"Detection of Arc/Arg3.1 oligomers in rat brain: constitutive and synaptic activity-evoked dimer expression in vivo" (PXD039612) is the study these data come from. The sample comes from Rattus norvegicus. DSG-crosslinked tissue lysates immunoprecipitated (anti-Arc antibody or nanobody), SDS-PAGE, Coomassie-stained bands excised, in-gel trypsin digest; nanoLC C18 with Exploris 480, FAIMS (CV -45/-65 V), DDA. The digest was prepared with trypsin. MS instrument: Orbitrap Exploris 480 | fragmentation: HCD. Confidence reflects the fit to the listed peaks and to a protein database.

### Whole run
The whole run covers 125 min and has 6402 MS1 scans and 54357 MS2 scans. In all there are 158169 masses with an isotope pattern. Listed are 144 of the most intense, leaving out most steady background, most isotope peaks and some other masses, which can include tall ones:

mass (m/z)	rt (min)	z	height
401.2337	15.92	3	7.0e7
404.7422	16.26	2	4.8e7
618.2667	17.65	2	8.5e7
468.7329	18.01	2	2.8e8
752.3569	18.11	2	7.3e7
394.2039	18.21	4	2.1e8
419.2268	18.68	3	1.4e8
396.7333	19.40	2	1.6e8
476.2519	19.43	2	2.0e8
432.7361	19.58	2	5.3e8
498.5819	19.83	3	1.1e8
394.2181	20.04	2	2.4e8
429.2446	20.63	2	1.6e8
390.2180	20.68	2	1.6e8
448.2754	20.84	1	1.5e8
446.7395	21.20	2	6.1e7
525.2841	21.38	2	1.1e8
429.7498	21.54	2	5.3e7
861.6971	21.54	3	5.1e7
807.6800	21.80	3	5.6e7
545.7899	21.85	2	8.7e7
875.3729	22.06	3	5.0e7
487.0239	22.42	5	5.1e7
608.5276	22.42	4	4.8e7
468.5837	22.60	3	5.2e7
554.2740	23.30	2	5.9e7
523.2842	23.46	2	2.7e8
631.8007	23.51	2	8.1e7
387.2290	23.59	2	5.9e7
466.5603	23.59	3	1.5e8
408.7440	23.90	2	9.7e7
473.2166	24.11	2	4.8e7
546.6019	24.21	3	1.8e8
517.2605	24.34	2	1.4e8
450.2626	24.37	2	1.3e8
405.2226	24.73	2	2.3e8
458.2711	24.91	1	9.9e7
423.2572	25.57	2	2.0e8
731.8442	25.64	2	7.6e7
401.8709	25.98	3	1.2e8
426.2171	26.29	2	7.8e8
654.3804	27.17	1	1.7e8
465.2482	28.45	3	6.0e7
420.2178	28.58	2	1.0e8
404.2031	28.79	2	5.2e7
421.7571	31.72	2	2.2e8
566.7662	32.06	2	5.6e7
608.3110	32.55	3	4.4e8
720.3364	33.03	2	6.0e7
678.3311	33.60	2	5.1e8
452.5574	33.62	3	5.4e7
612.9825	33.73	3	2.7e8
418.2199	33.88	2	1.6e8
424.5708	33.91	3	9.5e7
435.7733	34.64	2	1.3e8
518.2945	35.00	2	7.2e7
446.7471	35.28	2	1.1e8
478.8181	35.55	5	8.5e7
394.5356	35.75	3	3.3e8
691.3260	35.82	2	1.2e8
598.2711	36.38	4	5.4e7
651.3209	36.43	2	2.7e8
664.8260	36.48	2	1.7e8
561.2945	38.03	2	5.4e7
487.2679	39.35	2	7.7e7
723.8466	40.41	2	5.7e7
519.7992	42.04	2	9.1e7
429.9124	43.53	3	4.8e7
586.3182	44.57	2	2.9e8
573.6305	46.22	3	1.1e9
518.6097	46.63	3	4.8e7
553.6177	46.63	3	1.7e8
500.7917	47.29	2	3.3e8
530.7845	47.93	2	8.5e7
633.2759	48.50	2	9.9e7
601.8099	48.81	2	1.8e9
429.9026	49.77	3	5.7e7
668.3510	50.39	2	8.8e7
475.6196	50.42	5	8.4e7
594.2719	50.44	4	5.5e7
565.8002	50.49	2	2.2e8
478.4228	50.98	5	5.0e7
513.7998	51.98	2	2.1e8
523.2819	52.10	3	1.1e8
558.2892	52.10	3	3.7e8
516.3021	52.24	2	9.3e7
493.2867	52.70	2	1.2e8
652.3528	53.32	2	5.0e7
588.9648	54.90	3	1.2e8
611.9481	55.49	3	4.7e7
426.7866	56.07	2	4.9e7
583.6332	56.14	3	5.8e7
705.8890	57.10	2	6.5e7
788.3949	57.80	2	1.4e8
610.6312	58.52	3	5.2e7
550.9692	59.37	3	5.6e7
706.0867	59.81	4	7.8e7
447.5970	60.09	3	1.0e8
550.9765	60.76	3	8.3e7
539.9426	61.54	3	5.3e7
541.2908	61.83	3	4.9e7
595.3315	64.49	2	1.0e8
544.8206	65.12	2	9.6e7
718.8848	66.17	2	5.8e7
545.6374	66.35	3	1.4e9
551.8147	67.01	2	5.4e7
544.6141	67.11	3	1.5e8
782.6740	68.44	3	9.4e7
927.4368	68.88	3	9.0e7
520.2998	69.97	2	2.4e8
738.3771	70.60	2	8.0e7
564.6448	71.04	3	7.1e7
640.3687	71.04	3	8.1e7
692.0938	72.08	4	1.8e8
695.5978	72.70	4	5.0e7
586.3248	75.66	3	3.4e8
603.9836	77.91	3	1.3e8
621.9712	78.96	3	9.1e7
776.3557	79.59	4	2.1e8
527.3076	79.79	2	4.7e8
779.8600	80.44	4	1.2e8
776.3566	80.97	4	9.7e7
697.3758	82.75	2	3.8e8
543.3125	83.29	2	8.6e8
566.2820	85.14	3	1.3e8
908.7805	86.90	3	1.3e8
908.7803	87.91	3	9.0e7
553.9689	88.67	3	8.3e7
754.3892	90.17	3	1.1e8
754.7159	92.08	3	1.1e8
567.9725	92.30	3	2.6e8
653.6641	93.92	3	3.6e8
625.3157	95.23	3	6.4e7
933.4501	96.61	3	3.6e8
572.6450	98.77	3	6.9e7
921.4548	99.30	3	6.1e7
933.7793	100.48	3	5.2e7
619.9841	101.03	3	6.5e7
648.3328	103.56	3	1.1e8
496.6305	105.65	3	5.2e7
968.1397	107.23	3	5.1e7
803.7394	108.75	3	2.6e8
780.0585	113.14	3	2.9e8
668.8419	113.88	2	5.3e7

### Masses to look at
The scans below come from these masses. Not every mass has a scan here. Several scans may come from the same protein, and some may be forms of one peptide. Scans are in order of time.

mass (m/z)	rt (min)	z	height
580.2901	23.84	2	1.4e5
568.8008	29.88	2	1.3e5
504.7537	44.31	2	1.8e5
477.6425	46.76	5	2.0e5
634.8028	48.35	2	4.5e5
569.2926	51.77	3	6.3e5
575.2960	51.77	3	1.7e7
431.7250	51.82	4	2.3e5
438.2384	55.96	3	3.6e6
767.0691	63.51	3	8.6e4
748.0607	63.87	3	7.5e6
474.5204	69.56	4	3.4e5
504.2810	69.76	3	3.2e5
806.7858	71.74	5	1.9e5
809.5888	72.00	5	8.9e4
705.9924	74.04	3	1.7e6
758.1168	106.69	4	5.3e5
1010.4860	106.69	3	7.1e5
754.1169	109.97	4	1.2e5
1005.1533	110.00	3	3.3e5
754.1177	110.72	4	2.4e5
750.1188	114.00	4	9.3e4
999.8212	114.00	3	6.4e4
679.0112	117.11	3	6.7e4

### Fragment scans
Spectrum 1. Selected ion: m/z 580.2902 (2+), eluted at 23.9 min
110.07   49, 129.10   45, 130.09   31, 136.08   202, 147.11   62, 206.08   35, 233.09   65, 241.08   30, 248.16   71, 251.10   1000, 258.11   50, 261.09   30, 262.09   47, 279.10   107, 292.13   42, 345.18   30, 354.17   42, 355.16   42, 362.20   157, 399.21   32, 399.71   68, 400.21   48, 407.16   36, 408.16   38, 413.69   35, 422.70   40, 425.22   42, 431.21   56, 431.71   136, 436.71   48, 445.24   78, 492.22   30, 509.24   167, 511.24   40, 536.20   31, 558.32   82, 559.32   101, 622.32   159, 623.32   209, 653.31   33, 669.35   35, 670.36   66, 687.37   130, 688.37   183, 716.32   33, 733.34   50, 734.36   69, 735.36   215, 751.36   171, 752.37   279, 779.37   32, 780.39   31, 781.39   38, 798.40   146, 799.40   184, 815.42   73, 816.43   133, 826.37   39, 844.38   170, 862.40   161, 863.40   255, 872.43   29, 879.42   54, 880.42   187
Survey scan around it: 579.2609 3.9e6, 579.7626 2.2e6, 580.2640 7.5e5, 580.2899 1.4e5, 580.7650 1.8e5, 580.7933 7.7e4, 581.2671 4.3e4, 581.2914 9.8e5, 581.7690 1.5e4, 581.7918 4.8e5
Peptide: STVHPEQYAK (55%); alternatively other (45%)
From: Phosphatidylinositol 5-phosphate 4-kinase type-2 gamma (Pip4k2c, O88370), if the peptide is right
Assignments:
* 110.07 = imm H
* 129.10 = y1-H2O
* 130.09 = y1-NH3
* 136.08 = imm Y
* 147.11 = y1
* 425.22 = b4
* 436.71 = y7++
* 735.36 = y6
* 779.37 = b7
* 872.43 = y7

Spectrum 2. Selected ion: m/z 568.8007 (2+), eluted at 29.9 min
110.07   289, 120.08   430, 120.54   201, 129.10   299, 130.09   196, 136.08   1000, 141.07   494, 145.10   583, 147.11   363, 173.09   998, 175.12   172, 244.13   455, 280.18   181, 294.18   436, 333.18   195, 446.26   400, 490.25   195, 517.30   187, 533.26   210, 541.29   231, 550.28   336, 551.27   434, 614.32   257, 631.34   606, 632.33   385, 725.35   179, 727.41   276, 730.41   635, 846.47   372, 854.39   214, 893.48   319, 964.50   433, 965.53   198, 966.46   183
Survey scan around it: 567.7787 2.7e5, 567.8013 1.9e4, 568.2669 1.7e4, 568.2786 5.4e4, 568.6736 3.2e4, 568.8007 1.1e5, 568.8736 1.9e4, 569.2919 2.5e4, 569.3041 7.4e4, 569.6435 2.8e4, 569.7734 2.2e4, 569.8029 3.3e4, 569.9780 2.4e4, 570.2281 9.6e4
Peptide: TAAYVNAIE[+57.0215]K (90%)
From: Glutamate dehydrogenase 1, mitochondrial (Glud1, P10860)
Assignments:
* 129.10 = y1-H2O
* 130.09 = y1-NH3
* 136.08 = imm Y
* 145.10 = a2
* 147.11 = y1
* 173.09 = b2
* 244.13 = b3
* 333.18 = y2
* 446.26 = y3
* 517.30 = y4
* 614.32 = y5-NH3
* 631.34 = y5
* 730.41 = y6
* 893.48 = y7
* 964.50 = y8

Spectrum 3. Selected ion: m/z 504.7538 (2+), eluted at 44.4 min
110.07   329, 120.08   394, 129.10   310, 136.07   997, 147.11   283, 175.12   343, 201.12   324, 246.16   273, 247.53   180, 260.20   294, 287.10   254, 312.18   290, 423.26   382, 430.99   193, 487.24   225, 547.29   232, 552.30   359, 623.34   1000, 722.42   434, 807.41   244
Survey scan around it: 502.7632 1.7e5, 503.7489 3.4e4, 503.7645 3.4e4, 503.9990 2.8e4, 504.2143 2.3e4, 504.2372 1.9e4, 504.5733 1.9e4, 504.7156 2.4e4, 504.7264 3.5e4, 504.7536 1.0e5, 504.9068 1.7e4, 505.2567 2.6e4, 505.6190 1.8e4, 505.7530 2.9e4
Peptide: DGNVAEYLK (99%)
From: Transmembrane and coiled-coil domain family 3 (Tmcc3, D3ZLE2)
Assignments:
* 129.10 = y1-H2O
* 136.07 = imm Y
* 147.11 = y1
* 260.20 = y2
* 287.10 = b3
* 312.18 = y5++
* 423.26 = y3
* 552.30 = y4
* 623.34 = y5
* 722.42 = y6

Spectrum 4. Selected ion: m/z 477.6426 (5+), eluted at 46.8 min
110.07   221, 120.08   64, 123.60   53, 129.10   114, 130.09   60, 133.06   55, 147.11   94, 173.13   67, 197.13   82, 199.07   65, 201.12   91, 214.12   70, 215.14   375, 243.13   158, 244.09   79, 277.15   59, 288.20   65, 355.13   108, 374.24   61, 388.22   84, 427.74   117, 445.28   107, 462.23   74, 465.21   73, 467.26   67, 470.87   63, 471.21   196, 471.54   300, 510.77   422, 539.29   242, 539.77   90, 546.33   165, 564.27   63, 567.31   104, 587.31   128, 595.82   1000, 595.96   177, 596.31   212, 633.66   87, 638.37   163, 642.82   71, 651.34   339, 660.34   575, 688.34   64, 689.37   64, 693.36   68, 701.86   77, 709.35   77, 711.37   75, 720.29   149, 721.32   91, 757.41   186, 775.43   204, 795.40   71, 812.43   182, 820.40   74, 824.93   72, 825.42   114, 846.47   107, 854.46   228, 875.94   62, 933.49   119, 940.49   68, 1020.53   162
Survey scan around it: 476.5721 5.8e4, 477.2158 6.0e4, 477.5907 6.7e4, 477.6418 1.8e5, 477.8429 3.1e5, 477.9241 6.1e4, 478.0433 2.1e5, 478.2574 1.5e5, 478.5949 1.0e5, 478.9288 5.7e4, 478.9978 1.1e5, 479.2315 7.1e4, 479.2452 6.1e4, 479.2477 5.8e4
Peptide: LEDQLHDLTELHQHETANLK (99%)
From: Transmembrane and coiled-coil domain family 3 (Tmcc3, D3ZLE2)
Assignments:
* 110.07 = imm H
* 129.10 = y1-H2O
* 130.09 = y1-NH3
* 147.11 = y1
* 215.14 = a2
* 243.13 = b2
* 244.09 = internal-DQ
* 374.24 = y3
* 445.28 = y4
* 462.23 = y8-NH3++
* 546.33 = y5
* 587.31 = y10-NH3++
* 595.82 = y10++
* 595.96 = y15+++
* 633.66 = y16+++
* 651.34 = y11-H2O++
* 660.34 = y11++
* 701.86 = y12-H2O++
* 795.40 = y7-NH3
* 812.43 = y7
* 824.93 = y14++
* 825.42 = y14++ M+1
* 940.49 = y8

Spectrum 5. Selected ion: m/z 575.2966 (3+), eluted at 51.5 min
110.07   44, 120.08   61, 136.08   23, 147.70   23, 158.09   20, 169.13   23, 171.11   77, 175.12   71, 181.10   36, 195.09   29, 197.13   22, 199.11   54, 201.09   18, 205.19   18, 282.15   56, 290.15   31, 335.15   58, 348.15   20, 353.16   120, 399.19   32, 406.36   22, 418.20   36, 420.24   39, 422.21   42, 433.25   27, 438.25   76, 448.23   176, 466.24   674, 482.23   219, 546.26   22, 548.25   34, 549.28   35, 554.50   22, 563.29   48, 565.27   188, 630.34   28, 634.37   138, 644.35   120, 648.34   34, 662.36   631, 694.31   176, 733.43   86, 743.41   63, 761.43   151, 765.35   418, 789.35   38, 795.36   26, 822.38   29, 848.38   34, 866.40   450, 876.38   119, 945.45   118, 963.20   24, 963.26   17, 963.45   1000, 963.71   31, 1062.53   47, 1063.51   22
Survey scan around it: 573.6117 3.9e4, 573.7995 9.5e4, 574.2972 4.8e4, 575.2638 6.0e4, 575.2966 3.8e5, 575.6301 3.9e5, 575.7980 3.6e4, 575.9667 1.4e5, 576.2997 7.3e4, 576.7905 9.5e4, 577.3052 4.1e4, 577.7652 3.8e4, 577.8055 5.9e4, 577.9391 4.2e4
Peptide: HGGTIPVVPTAEFQDR (99%)
From: Glutamate dehydrogenase 1, mitochondrial (Glud1, P10860)
Assignments:
* 110.07 = imm H
* 120.08 = imm F
* 158.09 = y1-NH3
* 169.13 = internal-PV-CO
* 171.11 = internal-PT-CO
* 175.12 = y1
* 181.10 = internal-PT-H2O
* 195.09 = b2
* 197.13 = internal-PV
* 199.11 = internal-PT
* 201.09 = internal-AE
* 282.15 = b6++
* 290.15 = y2
* 335.15 = b4-H2O
* 353.16 = b4
* 399.19 = internal-PTAE
* 418.20 = y3
* 438.25 = a5
* 448.23 = b5-H2O
* 466.24 = b5
* 482.23 = y8++
* 546.26 = internal-PTAEF
* 548.25 = y4-NH3
* 563.29 = b6
* 565.27 = y4
* 634.37 = a7
* 644.35 = b7-H2O
* 662.36 = b7
* 694.31 = y5
* 733.43 = a8
* 743.41 = b8-H2O
* 761.43 = b8
* 765.35 = y6
* 848.38 = y7-H2O
* 866.40 = y7
* 945.45 = y8-H2O
* 963.45 = y8
* 1062.53 = y9

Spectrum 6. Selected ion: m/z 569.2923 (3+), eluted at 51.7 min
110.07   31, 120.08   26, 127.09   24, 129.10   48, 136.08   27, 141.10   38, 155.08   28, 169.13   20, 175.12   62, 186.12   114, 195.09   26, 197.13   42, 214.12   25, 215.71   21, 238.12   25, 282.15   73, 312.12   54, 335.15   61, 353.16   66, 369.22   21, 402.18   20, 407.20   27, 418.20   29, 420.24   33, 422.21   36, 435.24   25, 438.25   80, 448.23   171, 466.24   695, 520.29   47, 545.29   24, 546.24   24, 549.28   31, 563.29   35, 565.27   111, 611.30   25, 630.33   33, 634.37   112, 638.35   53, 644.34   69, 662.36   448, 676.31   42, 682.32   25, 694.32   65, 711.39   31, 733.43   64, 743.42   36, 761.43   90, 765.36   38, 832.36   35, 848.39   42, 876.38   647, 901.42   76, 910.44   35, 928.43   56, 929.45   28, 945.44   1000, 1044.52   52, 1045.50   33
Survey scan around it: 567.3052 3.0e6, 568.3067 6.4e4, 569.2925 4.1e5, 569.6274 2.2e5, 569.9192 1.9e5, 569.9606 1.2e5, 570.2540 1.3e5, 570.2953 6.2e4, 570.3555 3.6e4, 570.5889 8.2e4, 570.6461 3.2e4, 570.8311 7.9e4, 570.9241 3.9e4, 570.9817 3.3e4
Against scan 5, this peptide measures about 18.01 Da lighter. Shared peaks include scan 5's b6, b6++, b7, b8, y1, y3, y4 and y5. Shifted by that mass: scan 5's y7 to 848.39, y8 to 945.44, y9 to 1044.52.
Peptide: HGGTIPVVPT[-18.0106]AEFQDR (90%)
From: Glutamate dehydrogenase 1, mitochondrial (Glud1, P10860)
Assignments:
* 110.07 = imm H
* 120.08 = imm F
* 127.09 = internal-T[-18.0106]A-CO
* 155.08 = internal-T[-18.0106]A
* 169.13 = internal-PV-CO
* 175.12 = y1
* 195.09 = b2
* 197.13 = internal-PV
* 282.15 = b6++
* 335.15 = b4-H2O
* 353.16 = b4
* 418.20 = y3
* 438.25 = a5
* 448.23 = b5-H2O
* 466.24 = b5
* 563.29 = b6
* 565.27 = y4
* 634.37 = a7
* 662.36 = b7
* 676.31 = y5-H2O
* 694.32 = y5
* 733.43 = a8
* 743.42 = b8-H2O
* 761.43 = b8
* 848.39 = y7
* 945.44 = y8
* 1044.52 = y9

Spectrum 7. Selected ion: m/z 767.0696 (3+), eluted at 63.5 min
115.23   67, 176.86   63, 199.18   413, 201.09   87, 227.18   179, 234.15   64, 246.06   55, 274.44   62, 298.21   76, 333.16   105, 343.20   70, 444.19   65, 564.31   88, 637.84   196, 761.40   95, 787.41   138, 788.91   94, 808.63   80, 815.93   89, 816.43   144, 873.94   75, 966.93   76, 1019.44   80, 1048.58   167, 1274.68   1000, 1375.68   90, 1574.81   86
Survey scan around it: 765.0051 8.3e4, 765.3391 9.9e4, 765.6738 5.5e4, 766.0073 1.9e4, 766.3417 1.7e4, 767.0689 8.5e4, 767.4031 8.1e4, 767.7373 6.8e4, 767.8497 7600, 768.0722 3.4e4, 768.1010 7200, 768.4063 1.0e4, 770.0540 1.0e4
Peptide: IIAEGANGPTTPEADK[+57.0215]IFLER (25%); alternatively IIAEGANGPTTPEAD[+57.0215]KIFLER (15%); alternatively other (60%)
Too few site-determining ions to place the modification firmly.
From: Glutamate dehydrogenase 1, mitochondrial (Glud1, P10860), if the peptide is right
Assignments (first sequence):
* 199.18 = a2
* 201.09 = internal-AE
* 227.18 = b2
* 298.21 = b3
* 564.31 = y4
* 637.84 = y10++
* 761.40 = precursor-NH3+++
* 787.41 = y13++
* 815.93 = y14++
* 816.43 = y14++ M+1
* 1048.58 = y8
* 1274.68 = y10

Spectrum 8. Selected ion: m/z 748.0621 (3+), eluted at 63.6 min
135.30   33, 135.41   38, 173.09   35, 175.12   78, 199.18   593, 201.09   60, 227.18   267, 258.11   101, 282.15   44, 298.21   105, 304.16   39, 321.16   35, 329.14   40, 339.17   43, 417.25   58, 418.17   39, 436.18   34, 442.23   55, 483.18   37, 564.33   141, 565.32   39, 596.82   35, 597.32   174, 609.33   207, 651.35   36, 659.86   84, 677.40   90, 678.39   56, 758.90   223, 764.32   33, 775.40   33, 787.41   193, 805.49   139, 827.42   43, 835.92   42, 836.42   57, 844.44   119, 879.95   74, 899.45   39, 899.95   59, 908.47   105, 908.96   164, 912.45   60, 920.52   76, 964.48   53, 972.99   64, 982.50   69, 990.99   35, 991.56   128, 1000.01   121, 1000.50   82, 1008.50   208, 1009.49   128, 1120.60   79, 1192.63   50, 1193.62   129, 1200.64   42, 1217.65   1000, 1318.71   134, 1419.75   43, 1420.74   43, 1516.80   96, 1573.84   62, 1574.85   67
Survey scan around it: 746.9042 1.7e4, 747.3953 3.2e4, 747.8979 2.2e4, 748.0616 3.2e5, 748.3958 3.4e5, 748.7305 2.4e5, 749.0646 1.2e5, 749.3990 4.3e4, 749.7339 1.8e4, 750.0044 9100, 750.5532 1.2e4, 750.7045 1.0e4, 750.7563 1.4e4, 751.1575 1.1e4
Peptide: IIAEGANGPTTPEADKIFLER (99%)
From: Glutamate dehydrogenase 1, mitochondrial (Glud1, P10860)
Assignments:
* 173.09 = internal-AE-CO
* 175.12 = y1
* 199.18 = a2
* 201.09 = internal-AE
* 227.18 = b2
* 258.11 = internal-AEG
* 298.21 = b3
* 304.16 = y2
* 329.14 = internal-AEGA
* 417.25 = y3
* 609.33 = y10++
* 651.35 = b7-H2O
* 659.86 = y11++
* 677.40 = y5
* 758.90 = y13++
* 787.41 = y14++
* 805.49 = y6
* 835.92 = y15-NH3++
* 836.42 = y15-NH3++ M+1
* 844.44 = y15++
* 879.95 = y16++
* 899.45 = y17-H2O++
* 899.95 = y17-NH3++
* 908.47 = y17++
* 908.96 = y17++ M+1
* 920.52 = y7
* 964.48 = y18-NH3++
* 972.99 = y18++
* 991.56 = y8
* 1008.50 = y19++
* 1120.60 = y9
* 1200.64 = y10-NH3
* 1217.65 = y10
* 1318.71 = y11
* 1419.75 = y12
* 1516.80 = y13
* 1573.84 = y14

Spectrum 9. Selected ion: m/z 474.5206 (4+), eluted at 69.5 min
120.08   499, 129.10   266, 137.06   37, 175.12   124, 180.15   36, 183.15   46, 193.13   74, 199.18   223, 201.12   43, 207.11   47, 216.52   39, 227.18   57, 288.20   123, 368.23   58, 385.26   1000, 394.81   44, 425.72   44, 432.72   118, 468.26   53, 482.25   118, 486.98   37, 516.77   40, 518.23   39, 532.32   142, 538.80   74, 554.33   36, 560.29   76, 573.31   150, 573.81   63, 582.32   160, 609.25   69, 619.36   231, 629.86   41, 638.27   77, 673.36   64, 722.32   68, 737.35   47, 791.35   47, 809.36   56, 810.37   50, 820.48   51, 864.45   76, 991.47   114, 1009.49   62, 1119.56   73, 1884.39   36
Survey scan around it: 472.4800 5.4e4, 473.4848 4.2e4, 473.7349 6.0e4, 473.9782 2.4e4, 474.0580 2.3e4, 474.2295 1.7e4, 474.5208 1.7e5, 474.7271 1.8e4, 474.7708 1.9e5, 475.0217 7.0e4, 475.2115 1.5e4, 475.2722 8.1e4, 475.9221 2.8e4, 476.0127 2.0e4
Peptide: IIKPC[+57.0215]N[+0.9840]HVLSLSFPIR (95%)
From: Glutamate dehydrogenase 1, mitochondrial (Glud1, P10860)
Assignments:
* 120.08 = imm F
* 175.12 = y1
* 193.13 = y3++
* 199.18 = a2
* 201.12 = internal-LS
* 227.18 = b2
* 288.20 = y2
* 368.23 = y3-NH3
* 385.26 = y3
* 432.72 = b7++
* 482.25 = b8++
* 532.32 = y4
* 538.80 = b9++
* 573.31 = b10-H2O++
* 573.81 = b10-NH3++
* 582.32 = b10++
* 609.25 = internal-PC[+57.0215]N[+0.9840]HV
* 619.36 = y5
* 629.86 = b11-H2O++
* 673.36 = b12-H2O++
* 864.45 = b7

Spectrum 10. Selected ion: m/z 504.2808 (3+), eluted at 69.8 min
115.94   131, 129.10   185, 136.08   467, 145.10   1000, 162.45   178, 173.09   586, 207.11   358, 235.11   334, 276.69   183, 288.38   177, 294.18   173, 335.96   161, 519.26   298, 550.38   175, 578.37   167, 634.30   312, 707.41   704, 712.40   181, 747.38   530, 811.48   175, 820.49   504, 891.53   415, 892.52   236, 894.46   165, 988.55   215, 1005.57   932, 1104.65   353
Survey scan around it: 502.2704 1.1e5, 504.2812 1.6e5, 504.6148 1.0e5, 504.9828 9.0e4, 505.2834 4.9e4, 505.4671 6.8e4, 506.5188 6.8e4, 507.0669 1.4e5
Relative to scan 2, this peptide measures about 374.23 Da heavier. Recurring here: scan 2's b2. Moved by the same mass: that scan's y2 to 707.41 (y5 here), y3 to 820.49 (y6 here), y4 to 891.53 (y7 here), y5 to 1005.57 (y8 here), y6 to 1104.65 (y9 here).
Peptide: TAAYVNAIEK[+57.0215]VFK (70%); alternatively other (30%)
From: Glutamate dehydrogenase 1, mitochondrial (Glud1, P10860), if the peptide is right
Assignments:
* 129.10 = y1-H2O
* 136.08 = imm Y
* 145.10 = a2
* 173.09 = b2
* 207.11 = internal-AY-CO
* 235.11 = internal-AY
* 294.18 = y2
* 578.37 = y4
* 707.41 = y5
* 820.49 = y6
* 891.53 = y7
* 988.55 = y8-NH3
* 1005.57 = y8
* 1104.65 = y9

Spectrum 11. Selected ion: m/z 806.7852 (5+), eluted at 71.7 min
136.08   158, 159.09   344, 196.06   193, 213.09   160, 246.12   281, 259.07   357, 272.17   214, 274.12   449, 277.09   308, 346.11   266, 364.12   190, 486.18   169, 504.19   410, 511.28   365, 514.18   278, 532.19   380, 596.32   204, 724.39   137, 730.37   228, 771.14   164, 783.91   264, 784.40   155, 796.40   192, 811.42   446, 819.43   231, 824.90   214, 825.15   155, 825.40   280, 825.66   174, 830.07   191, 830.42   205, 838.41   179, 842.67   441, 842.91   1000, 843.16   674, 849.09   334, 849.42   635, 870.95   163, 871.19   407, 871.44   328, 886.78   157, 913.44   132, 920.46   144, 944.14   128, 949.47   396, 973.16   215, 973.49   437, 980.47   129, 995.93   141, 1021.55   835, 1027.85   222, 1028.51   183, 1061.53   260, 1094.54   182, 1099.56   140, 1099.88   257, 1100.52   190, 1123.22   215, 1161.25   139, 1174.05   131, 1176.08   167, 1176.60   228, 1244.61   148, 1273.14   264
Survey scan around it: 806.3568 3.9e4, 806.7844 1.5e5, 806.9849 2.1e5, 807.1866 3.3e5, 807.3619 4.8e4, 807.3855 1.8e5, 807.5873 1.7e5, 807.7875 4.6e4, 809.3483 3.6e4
Peptide: EM[+15.9949]SWIADTYASTIGHYDINAHAC[+57.0215]VTGKPISQGGIHGR (90%)
From: Glutamate dehydrogenase 1, mitochondrial (Glud1, P10860)
Assignments:
* 136.08 = imm Y
* 159.09 = imm W
* 213.09 = b2-CH4SO
* 246.12 = internal-SW-CO
* 259.07 = b2-H2O
* 274.12 = internal-SW
* 277.09 = b2
* 346.11 = b3-H2O
* 364.12 = b3
* 511.28 = y10++
* 532.19 = b4-H2O
* 596.32 = y6
* 724.39 = y7
* 783.91 = y15++
* 784.40 = y22+++
* 811.42 = y8
* 819.43 = y16++
* 830.07 = y23+++
* 849.09 = y24+++
* 849.42 = y24+++ M+1
* 886.78 = y25+++
* 920.46 = y26+++
* 949.47 = y27+++
* 973.16 = y28+++
* 973.49 = y28+++ M+1
* 1021.55 = y10
* 1094.54 = y21++
* 1123.22 = y32+++
* 1176.08 = y22++
* 1244.61 = y23++
* 1273.14 = y24++

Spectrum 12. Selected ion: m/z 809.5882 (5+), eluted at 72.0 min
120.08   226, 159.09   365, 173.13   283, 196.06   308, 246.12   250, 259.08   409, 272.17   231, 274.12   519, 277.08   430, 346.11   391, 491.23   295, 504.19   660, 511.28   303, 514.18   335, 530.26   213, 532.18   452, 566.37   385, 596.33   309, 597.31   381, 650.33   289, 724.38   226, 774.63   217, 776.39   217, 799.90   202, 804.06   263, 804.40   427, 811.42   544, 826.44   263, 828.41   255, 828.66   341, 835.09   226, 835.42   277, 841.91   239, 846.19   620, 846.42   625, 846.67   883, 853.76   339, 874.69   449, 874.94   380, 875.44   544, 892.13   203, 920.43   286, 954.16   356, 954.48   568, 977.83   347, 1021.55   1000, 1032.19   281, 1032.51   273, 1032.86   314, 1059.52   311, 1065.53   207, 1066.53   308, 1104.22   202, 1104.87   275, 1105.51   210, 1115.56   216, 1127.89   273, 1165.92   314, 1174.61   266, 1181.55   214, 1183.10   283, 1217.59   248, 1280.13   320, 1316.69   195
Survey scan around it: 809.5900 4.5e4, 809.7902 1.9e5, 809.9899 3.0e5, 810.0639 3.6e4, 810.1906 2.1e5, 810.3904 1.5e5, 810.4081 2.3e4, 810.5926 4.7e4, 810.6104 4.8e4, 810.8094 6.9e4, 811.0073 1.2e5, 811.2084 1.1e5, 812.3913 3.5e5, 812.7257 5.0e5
Peptide: EM[+15.9949]SWIADTYASTIGHYDINAHAC[+57.0215]VTGK[+14.0157]PISQGGIHGR (35%); alternatively other (65%)
From: Glutamate dehydrogenase 1, mitochondrial (Glud1, P10860), if the peptide is right
Assignments:
* 159.09 = imm W
* 259.08 = b2-H2O
* 277.08 = b2
* 346.11 = b3-H2O
* 511.28 = y10++
* 532.18 = b4-H2O
* 596.33 = y6
* 724.38 = y7
* 811.42 = y8
* 826.44 = y16++
* 853.76 = y24+++
* 954.16 = y27+++
* 977.83 = y28+++
* 1021.55 = y10
* 1032.19 = y29+++
* 1104.22 = y31+++
* 1127.89 = y32+++
* 1183.10 = y22++
* 1280.13 = y24++

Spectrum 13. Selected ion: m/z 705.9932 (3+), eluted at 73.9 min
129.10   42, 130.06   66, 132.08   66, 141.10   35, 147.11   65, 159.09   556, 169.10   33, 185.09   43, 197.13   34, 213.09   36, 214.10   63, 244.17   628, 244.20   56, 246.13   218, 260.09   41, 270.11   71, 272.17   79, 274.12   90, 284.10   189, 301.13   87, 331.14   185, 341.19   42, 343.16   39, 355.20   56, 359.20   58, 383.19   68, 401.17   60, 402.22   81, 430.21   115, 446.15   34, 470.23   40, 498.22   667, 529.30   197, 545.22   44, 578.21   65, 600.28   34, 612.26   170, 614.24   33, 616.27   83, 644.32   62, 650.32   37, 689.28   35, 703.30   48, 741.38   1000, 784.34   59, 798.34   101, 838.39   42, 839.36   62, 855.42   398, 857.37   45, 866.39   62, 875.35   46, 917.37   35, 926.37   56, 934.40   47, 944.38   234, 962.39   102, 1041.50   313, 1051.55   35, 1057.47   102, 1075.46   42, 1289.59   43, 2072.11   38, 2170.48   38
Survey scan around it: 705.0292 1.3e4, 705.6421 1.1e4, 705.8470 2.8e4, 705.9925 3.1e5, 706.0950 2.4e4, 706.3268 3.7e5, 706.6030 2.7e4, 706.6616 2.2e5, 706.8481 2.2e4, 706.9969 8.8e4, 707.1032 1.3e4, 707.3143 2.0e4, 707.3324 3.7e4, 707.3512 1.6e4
Peptide: C[+71.0371]VGVGESDGSIWNPDGIDPK (75%); alternatively other (25%)
From: Glutamate dehydrogenase 1, mitochondrial (Glud1, P10860), if the peptide is right
Assignments:
* 129.10 = y1-H2O
* 147.11 = y1
* 159.09 = imm W
* 185.09 = internal-PD-CO
* 213.09 = internal-PD
* 244.17 = y2
* 246.13 = a2
* 260.09 = internal-SDG
* 270.11 = internal-PDG
* 274.12 = b2
* 301.13 = internal-WN
* 331.14 = b3
* 341.19 = y3-H2O
* 343.16 = internal-GVGE
* 359.20 = y3
* 383.19 = internal-PDGI
* 401.17 = internal-DGID
* 402.22 = a4
* 430.21 = b4
* 498.22 = internal-PDGID
* 529.30 = y5
* 616.27 = b6
* 644.32 = y6
* 703.30 = b7
* 741.38 = y7
* 838.39 = y8-NH3
* 855.42 = y8
* 875.35 = b9
* 944.38 = b10-H2O
* 962.39 = b10
* 1041.50 = y9
* 1057.47 = b11-H2O
* 1075.46 = b11

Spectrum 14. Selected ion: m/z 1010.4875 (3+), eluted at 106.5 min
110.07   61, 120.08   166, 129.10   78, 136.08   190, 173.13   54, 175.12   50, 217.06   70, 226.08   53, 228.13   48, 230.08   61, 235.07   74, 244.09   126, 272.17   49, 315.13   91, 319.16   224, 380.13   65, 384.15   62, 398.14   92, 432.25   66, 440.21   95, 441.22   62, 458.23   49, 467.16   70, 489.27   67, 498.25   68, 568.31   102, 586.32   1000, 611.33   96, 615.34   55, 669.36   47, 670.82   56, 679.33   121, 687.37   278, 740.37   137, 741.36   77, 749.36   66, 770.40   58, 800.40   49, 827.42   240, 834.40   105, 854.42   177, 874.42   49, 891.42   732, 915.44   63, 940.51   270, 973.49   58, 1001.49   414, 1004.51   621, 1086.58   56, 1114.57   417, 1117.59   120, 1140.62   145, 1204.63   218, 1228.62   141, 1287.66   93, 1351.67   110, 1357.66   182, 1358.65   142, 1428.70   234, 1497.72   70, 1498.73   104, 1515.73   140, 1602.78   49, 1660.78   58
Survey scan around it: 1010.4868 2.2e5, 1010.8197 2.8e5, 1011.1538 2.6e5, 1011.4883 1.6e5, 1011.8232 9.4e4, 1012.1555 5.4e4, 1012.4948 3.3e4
Peptide: GVFHGIENFINEASYM[+15.9949]SILGM[+15.9949]TPGLGDK (99%)
From: Glutamate dehydrogenase 1, mitochondrial (Glud1, P10860)
Assignments:
* 110.07 = imm H
* 120.08 = imm F
* 129.10 = a2
* 136.08 = imm Y
* 217.06 = internal-M[+15.9949]S-H2O
* 226.08 = internal-EN-H2O
* 228.13 = internal-IN
* 235.07 = internal-M[+15.9949]S
* 244.09 = internal-EN
* 315.13 = internal-NEA
* 319.16 = y3
* 380.13 = internal-SYM[+15.9949]-H2O
* 398.14 = internal-SYM[+15.9949]
* 432.25 = y4
* 440.21 = internal-PGLGD
* 441.22 = b4
* 489.27 = y5
* 498.25 = b5
* 568.31 = y6-H2O
* 586.32 = y6
* 611.33 = b6
* 669.36 = y7-H2O
* 670.82 = b12-NH3++
* 679.33 = b12++
* 687.37 = y7
* 740.37 = b7
* 749.36 = b14-H2O++
* 770.40 = y8-CH4SO
* 827.42 = y9-CH4SO
* 834.40 = y8
* 854.42 = b8
* 891.42 = y9
* 940.51 = y10-CH4SO
* 973.49 = a9
* 1001.49 = b9
* 1004.51 = y10
* 1086.58 = a10
* 1114.57 = b10
* 1117.59 = y11
* 1204.63 = y12
* 1228.62 = b11
* 1287.66 = y13-CH4SO
* 1351.67 = y13
* 1357.66 = b12
* 1428.70 = b13
* 1497.72 = b14-H2O
* 1498.73 = b14-H2O M+1
* 1515.73 = b14
* 1660.78 = b15-H2O

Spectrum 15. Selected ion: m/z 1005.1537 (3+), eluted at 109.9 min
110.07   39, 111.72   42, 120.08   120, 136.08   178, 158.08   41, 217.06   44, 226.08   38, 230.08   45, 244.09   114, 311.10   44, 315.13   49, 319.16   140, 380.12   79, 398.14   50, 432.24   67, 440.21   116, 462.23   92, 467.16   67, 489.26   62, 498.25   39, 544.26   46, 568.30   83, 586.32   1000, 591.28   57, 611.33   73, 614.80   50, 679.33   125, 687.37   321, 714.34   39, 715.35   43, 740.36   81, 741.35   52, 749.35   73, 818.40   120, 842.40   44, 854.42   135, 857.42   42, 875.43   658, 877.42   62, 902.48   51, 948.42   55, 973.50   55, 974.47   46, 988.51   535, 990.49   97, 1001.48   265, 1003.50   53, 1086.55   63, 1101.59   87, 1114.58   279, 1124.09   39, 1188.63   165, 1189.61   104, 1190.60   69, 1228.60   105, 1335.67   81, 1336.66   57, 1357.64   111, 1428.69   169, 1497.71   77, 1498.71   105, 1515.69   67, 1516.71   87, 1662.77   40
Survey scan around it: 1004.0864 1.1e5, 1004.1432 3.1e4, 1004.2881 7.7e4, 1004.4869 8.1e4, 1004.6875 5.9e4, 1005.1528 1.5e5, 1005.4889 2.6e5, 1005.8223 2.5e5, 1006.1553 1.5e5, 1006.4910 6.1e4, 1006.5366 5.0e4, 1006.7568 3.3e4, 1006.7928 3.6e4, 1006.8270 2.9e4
Compared with scan 14, the neutral mass is about 16.00 Da lighter. Recurring here: scan 14's b12, b12++, b13, y3, y4, y5, y6 and y7. Shifted by that mass: that scan's y8 to 818.40, y9 to 875.43, y10 to 988.51, y11 to 1101.59, y12 to 1188.63.
Peptide: GVFHGIENFINEASYM[+15.9949]SILGMTPGLGDK (99%)
From: Glutamate dehydrogenase 1, mitochondrial (Glud1, P10860)
Assignments:
* 110.07 = imm H
* 120.08 = imm F
* 136.08 = imm Y
* 226.08 = internal-EN-H2O
* 244.09 = internal-EN
* 311.10 = internal-YM[+15.9949]
* 315.13 = internal-NEA
* 319.16 = y3
* 380.12 = internal-SYM[+15.9949]-H2O
* 398.14 = internal-SYM[+15.9949]
* 432.24 = y4
* 440.21 = internal-PGLGD
* 489.26 = y5
* 498.25 = b5
* 568.30 = y6-H2O
* 586.32 = y6
* 611.33 = b6
* 614.80 = b11++
* 679.33 = b12++
* 687.37 = y7
* 740.36 = b7
* 741.35 = y14-NH3++
* 749.35 = b14-H2O++
* 818.40 = y8
* 854.42 = b8
* 857.42 = y9-H2O
* 875.43 = y9
* 948.42 = b17-NH3++
* 988.51 = y10
* 1001.48 = b9
* 1101.59 = y11
* 1114.58 = b10
* 1188.63 = y12
* 1228.60 = b11
* 1335.67 = y13
* 1357.64 = b12
* 1428.69 = b13
* 1497.71 = b14-H2O
* 1498.71 = y14
* 1515.69 = b14
* 1516.71 = b14 M+1

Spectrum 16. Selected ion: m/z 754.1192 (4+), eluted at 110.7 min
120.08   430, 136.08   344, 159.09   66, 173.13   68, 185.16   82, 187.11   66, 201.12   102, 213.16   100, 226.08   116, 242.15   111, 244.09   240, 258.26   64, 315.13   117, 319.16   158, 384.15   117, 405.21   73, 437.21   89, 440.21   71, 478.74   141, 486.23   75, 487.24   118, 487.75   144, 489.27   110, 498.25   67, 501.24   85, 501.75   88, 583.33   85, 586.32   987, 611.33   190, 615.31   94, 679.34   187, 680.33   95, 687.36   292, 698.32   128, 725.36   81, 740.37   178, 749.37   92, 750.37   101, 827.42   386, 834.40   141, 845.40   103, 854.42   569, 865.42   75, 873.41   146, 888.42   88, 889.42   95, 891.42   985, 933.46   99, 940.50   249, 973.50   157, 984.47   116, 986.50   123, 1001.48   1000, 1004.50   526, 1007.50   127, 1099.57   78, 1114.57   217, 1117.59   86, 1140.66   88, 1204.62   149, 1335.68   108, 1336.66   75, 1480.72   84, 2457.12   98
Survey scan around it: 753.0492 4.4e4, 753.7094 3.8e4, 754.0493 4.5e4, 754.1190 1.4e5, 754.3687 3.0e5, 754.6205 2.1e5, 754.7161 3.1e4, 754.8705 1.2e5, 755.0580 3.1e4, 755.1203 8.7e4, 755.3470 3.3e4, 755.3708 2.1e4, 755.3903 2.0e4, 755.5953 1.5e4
Same neutral mass as scan 15, at another charge. A modification may sit on another residue here, which would move the fragments between the two sites. Shared peaks include that scan's b9, b10, b12++, y3, y5, y6, y7 and y13.
Peptide: GVFHGIENFINEASYMSILGM[+15.9949]TPGLGDK (99%)
From: Glutamate dehydrogenase 1, mitochondrial (Glud1, P10860)
Assignments:
* 120.08 = imm F
* 136.08 = imm Y
* 173.13 = internal-SI-CO
* 201.12 = internal-SI
* 226.08 = internal-EN-H2O
* 244.09 = internal-EN
* 315.13 = internal-NEA
* 319.16 = y3
* 437.21 = y9-H2O++
* 440.21 = internal-PGLGD
* 489.27 = y5
* 498.25 = b5
* 501.24 = b9++
* 583.33 = a6
* 586.32 = y6
* 611.33 = b6
* 679.34 = b12++
* 687.36 = y7
* 740.37 = b7
* 749.37 = b14-H2O++
* 827.42 = y9-CH4SO
* 834.40 = y8
* 854.42 = b8
* 873.41 = y9-H2O
* 891.42 = y9
* 984.47 = b9-NH3
* 986.50 = y10-H2O
* 1001.48 = b9
* 1004.50 = y10
* 1099.57 = y11-H2O
* 1114.57 = b10
* 1117.59 = y11
* 1204.62 = y12
* 1335.68 = y13
* 1480.72 = y14-H2O

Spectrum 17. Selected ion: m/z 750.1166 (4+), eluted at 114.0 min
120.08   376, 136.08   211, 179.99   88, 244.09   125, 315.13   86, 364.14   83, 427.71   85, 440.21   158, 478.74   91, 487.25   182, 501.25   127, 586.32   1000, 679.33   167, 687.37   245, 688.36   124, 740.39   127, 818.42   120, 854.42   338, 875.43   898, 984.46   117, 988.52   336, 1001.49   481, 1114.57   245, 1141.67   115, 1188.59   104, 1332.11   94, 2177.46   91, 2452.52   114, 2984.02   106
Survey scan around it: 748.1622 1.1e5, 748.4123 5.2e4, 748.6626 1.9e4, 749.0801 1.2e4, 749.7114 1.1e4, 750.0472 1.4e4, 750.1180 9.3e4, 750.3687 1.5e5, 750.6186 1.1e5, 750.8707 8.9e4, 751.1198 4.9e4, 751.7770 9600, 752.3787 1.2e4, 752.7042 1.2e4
Against scan 15, the neutral mass is about 16.00 Da lighter. Recurring here: scan 15's b8, b9, b10, b12++, y6, y7, y9 and y10.
Peptide: GVFHGIENFINEASYMSILGMTPGLGDK (90%)
From: Glutamate dehydrogenase 1, mitochondrial (Glud1, P10860)
Assignments:
* 120.08 = imm F
* 136.08 = imm Y
* 244.09 = internal-EN
* 315.13 = internal-NEA
* 427.71 = b8++
* 440.21 = internal-PGLGD
* 501.25 = b9++
* 586.32 = y6
* 679.33 = b12++
* 687.37 = y7
* 740.39 = b7
* 818.42 = y8
* 854.42 = b8
* 875.43 = y9
* 984.46 = b9-NH3
* 988.52 = y10
* 1001.49 = b9
* 1114.57 = b10

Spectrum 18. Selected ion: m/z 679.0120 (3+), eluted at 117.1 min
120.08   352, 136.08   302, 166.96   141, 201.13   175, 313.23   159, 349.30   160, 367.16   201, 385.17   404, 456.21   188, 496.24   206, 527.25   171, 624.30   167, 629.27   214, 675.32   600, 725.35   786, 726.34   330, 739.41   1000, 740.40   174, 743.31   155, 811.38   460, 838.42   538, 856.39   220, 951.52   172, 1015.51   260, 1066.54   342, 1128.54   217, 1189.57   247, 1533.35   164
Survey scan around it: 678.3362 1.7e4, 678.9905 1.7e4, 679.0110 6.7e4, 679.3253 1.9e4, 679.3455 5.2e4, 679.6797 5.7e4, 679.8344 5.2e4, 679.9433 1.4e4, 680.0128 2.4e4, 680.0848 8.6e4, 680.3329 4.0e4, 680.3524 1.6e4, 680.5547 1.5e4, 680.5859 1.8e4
Peptide: EVYFM[+15.9949]GLIDILTQYDAK (90%)
From: a variant or close relative of Phosphatidylinositol 5-phosphate 4-kinase type-2 gamma (Pip4k2c, O88370)
Assignments:
* 120.08 = imm F
* 136.08 = imm Y
* 201.13 = a2
* 496.24 = y4
* 624.30 = y5
* 725.35 = y6
* 743.31 = b6
* 838.42 = y7
* 856.39 = b7
* 951.52 = y8
* 1066.54 = y9

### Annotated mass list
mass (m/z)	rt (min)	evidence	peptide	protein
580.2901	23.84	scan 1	STVHPEQYAK (uncertain)	Pip4k2c, if the peptide is right
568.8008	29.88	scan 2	TAAYVNAIE[+57.0215]K	Glud1
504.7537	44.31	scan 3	DGNVAEYLK	Tmcc3
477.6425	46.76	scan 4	LEDQLHDLTELHQHETANLK	Tmcc3
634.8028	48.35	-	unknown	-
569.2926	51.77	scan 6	HGGTIPVVPT[-18.0106]AEFQDR	Glud1
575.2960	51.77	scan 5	HGGTIPVVPTAEFQDR	Glud1
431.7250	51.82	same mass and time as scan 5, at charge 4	HGGTIPVVPTAEFQDR	Glud1
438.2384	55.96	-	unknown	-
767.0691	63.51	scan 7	IIAEGANGPTTPEADK[+57.0215]IFLER (only a guess)	Glud1, if the peptide is right
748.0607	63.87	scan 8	IIAEGANGPTTPEADKIFLER	Glud1
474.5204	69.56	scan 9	IIKPC[+57.0215]N[+0.9840]HVLSLSFPIR	Glud1
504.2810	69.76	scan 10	TAAYVNAIEK[+57.0215]VFK (uncertain)	Glud1, if the peptide is right
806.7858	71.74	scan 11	EM[+15.9949]SWIADTYASTIGHYDINAHAC[+57.0215]VTGKPISQGGIHGR	Glud1
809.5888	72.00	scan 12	EM[+15.9949]SWIADTYASTIGHYDINAHAC[+57.0215]VTGK[+14.0157]PISQGGIHGR (only a guess)	Glud1, if the peptide is right
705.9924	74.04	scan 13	C[+71.0371]VGVGESDGSIWNPDGIDPK (uncertain)	Glud1, if the peptide is right
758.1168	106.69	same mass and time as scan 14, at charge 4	GVFHGIENFINEASYM[+15.9949]SILGM[+15.9949]TPGLGDK	Glud1
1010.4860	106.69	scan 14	GVFHGIENFINEASYM[+15.9949]SILGM[+15.9949]TPGLGDK	Glud1
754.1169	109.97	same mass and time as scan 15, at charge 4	GVFHGIENFINEASYM[+15.9949]SILGMTPGLGDK	Glud1
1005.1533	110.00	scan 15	GVFHGIENFINEASYM[+15.9949]SILGMTPGLGDK	Glud1
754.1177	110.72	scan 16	GVFHGIENFINEASYMSILGM[+15.9949]TPGLGDK	Glud1
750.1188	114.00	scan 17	GVFHGIENFINEASYMSILGMTPGLGDK	Glud1
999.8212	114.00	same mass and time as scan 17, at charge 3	GVFHGIENFINEASYMSILGMTPGLGDK	Glud1
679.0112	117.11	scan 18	EVYFM[+15.9949]GLIDILTQYDAK	a variant or close relative of Pip4k2c

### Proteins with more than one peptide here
- Scans 2, 5, 6, 8, 9, 11, 14, 15, 16 and 17: 6 peptides of Glutamate dehydrogenase 1, mitochondrial (Glud1, P10860). These scans cover residues 108-123, 232-268, 275-302, 400-420, 481-496 and 536-545 of its 558 residues. Scans 7, 10, 12 and 13 may belong here too.
- Scans 3 and 4: 2 peptides of Transmembrane and coiled-coil domain family 3 (Tmcc3, D3ZLE2). These scans cover residues 90-98 and 336-355 of its 477 residues.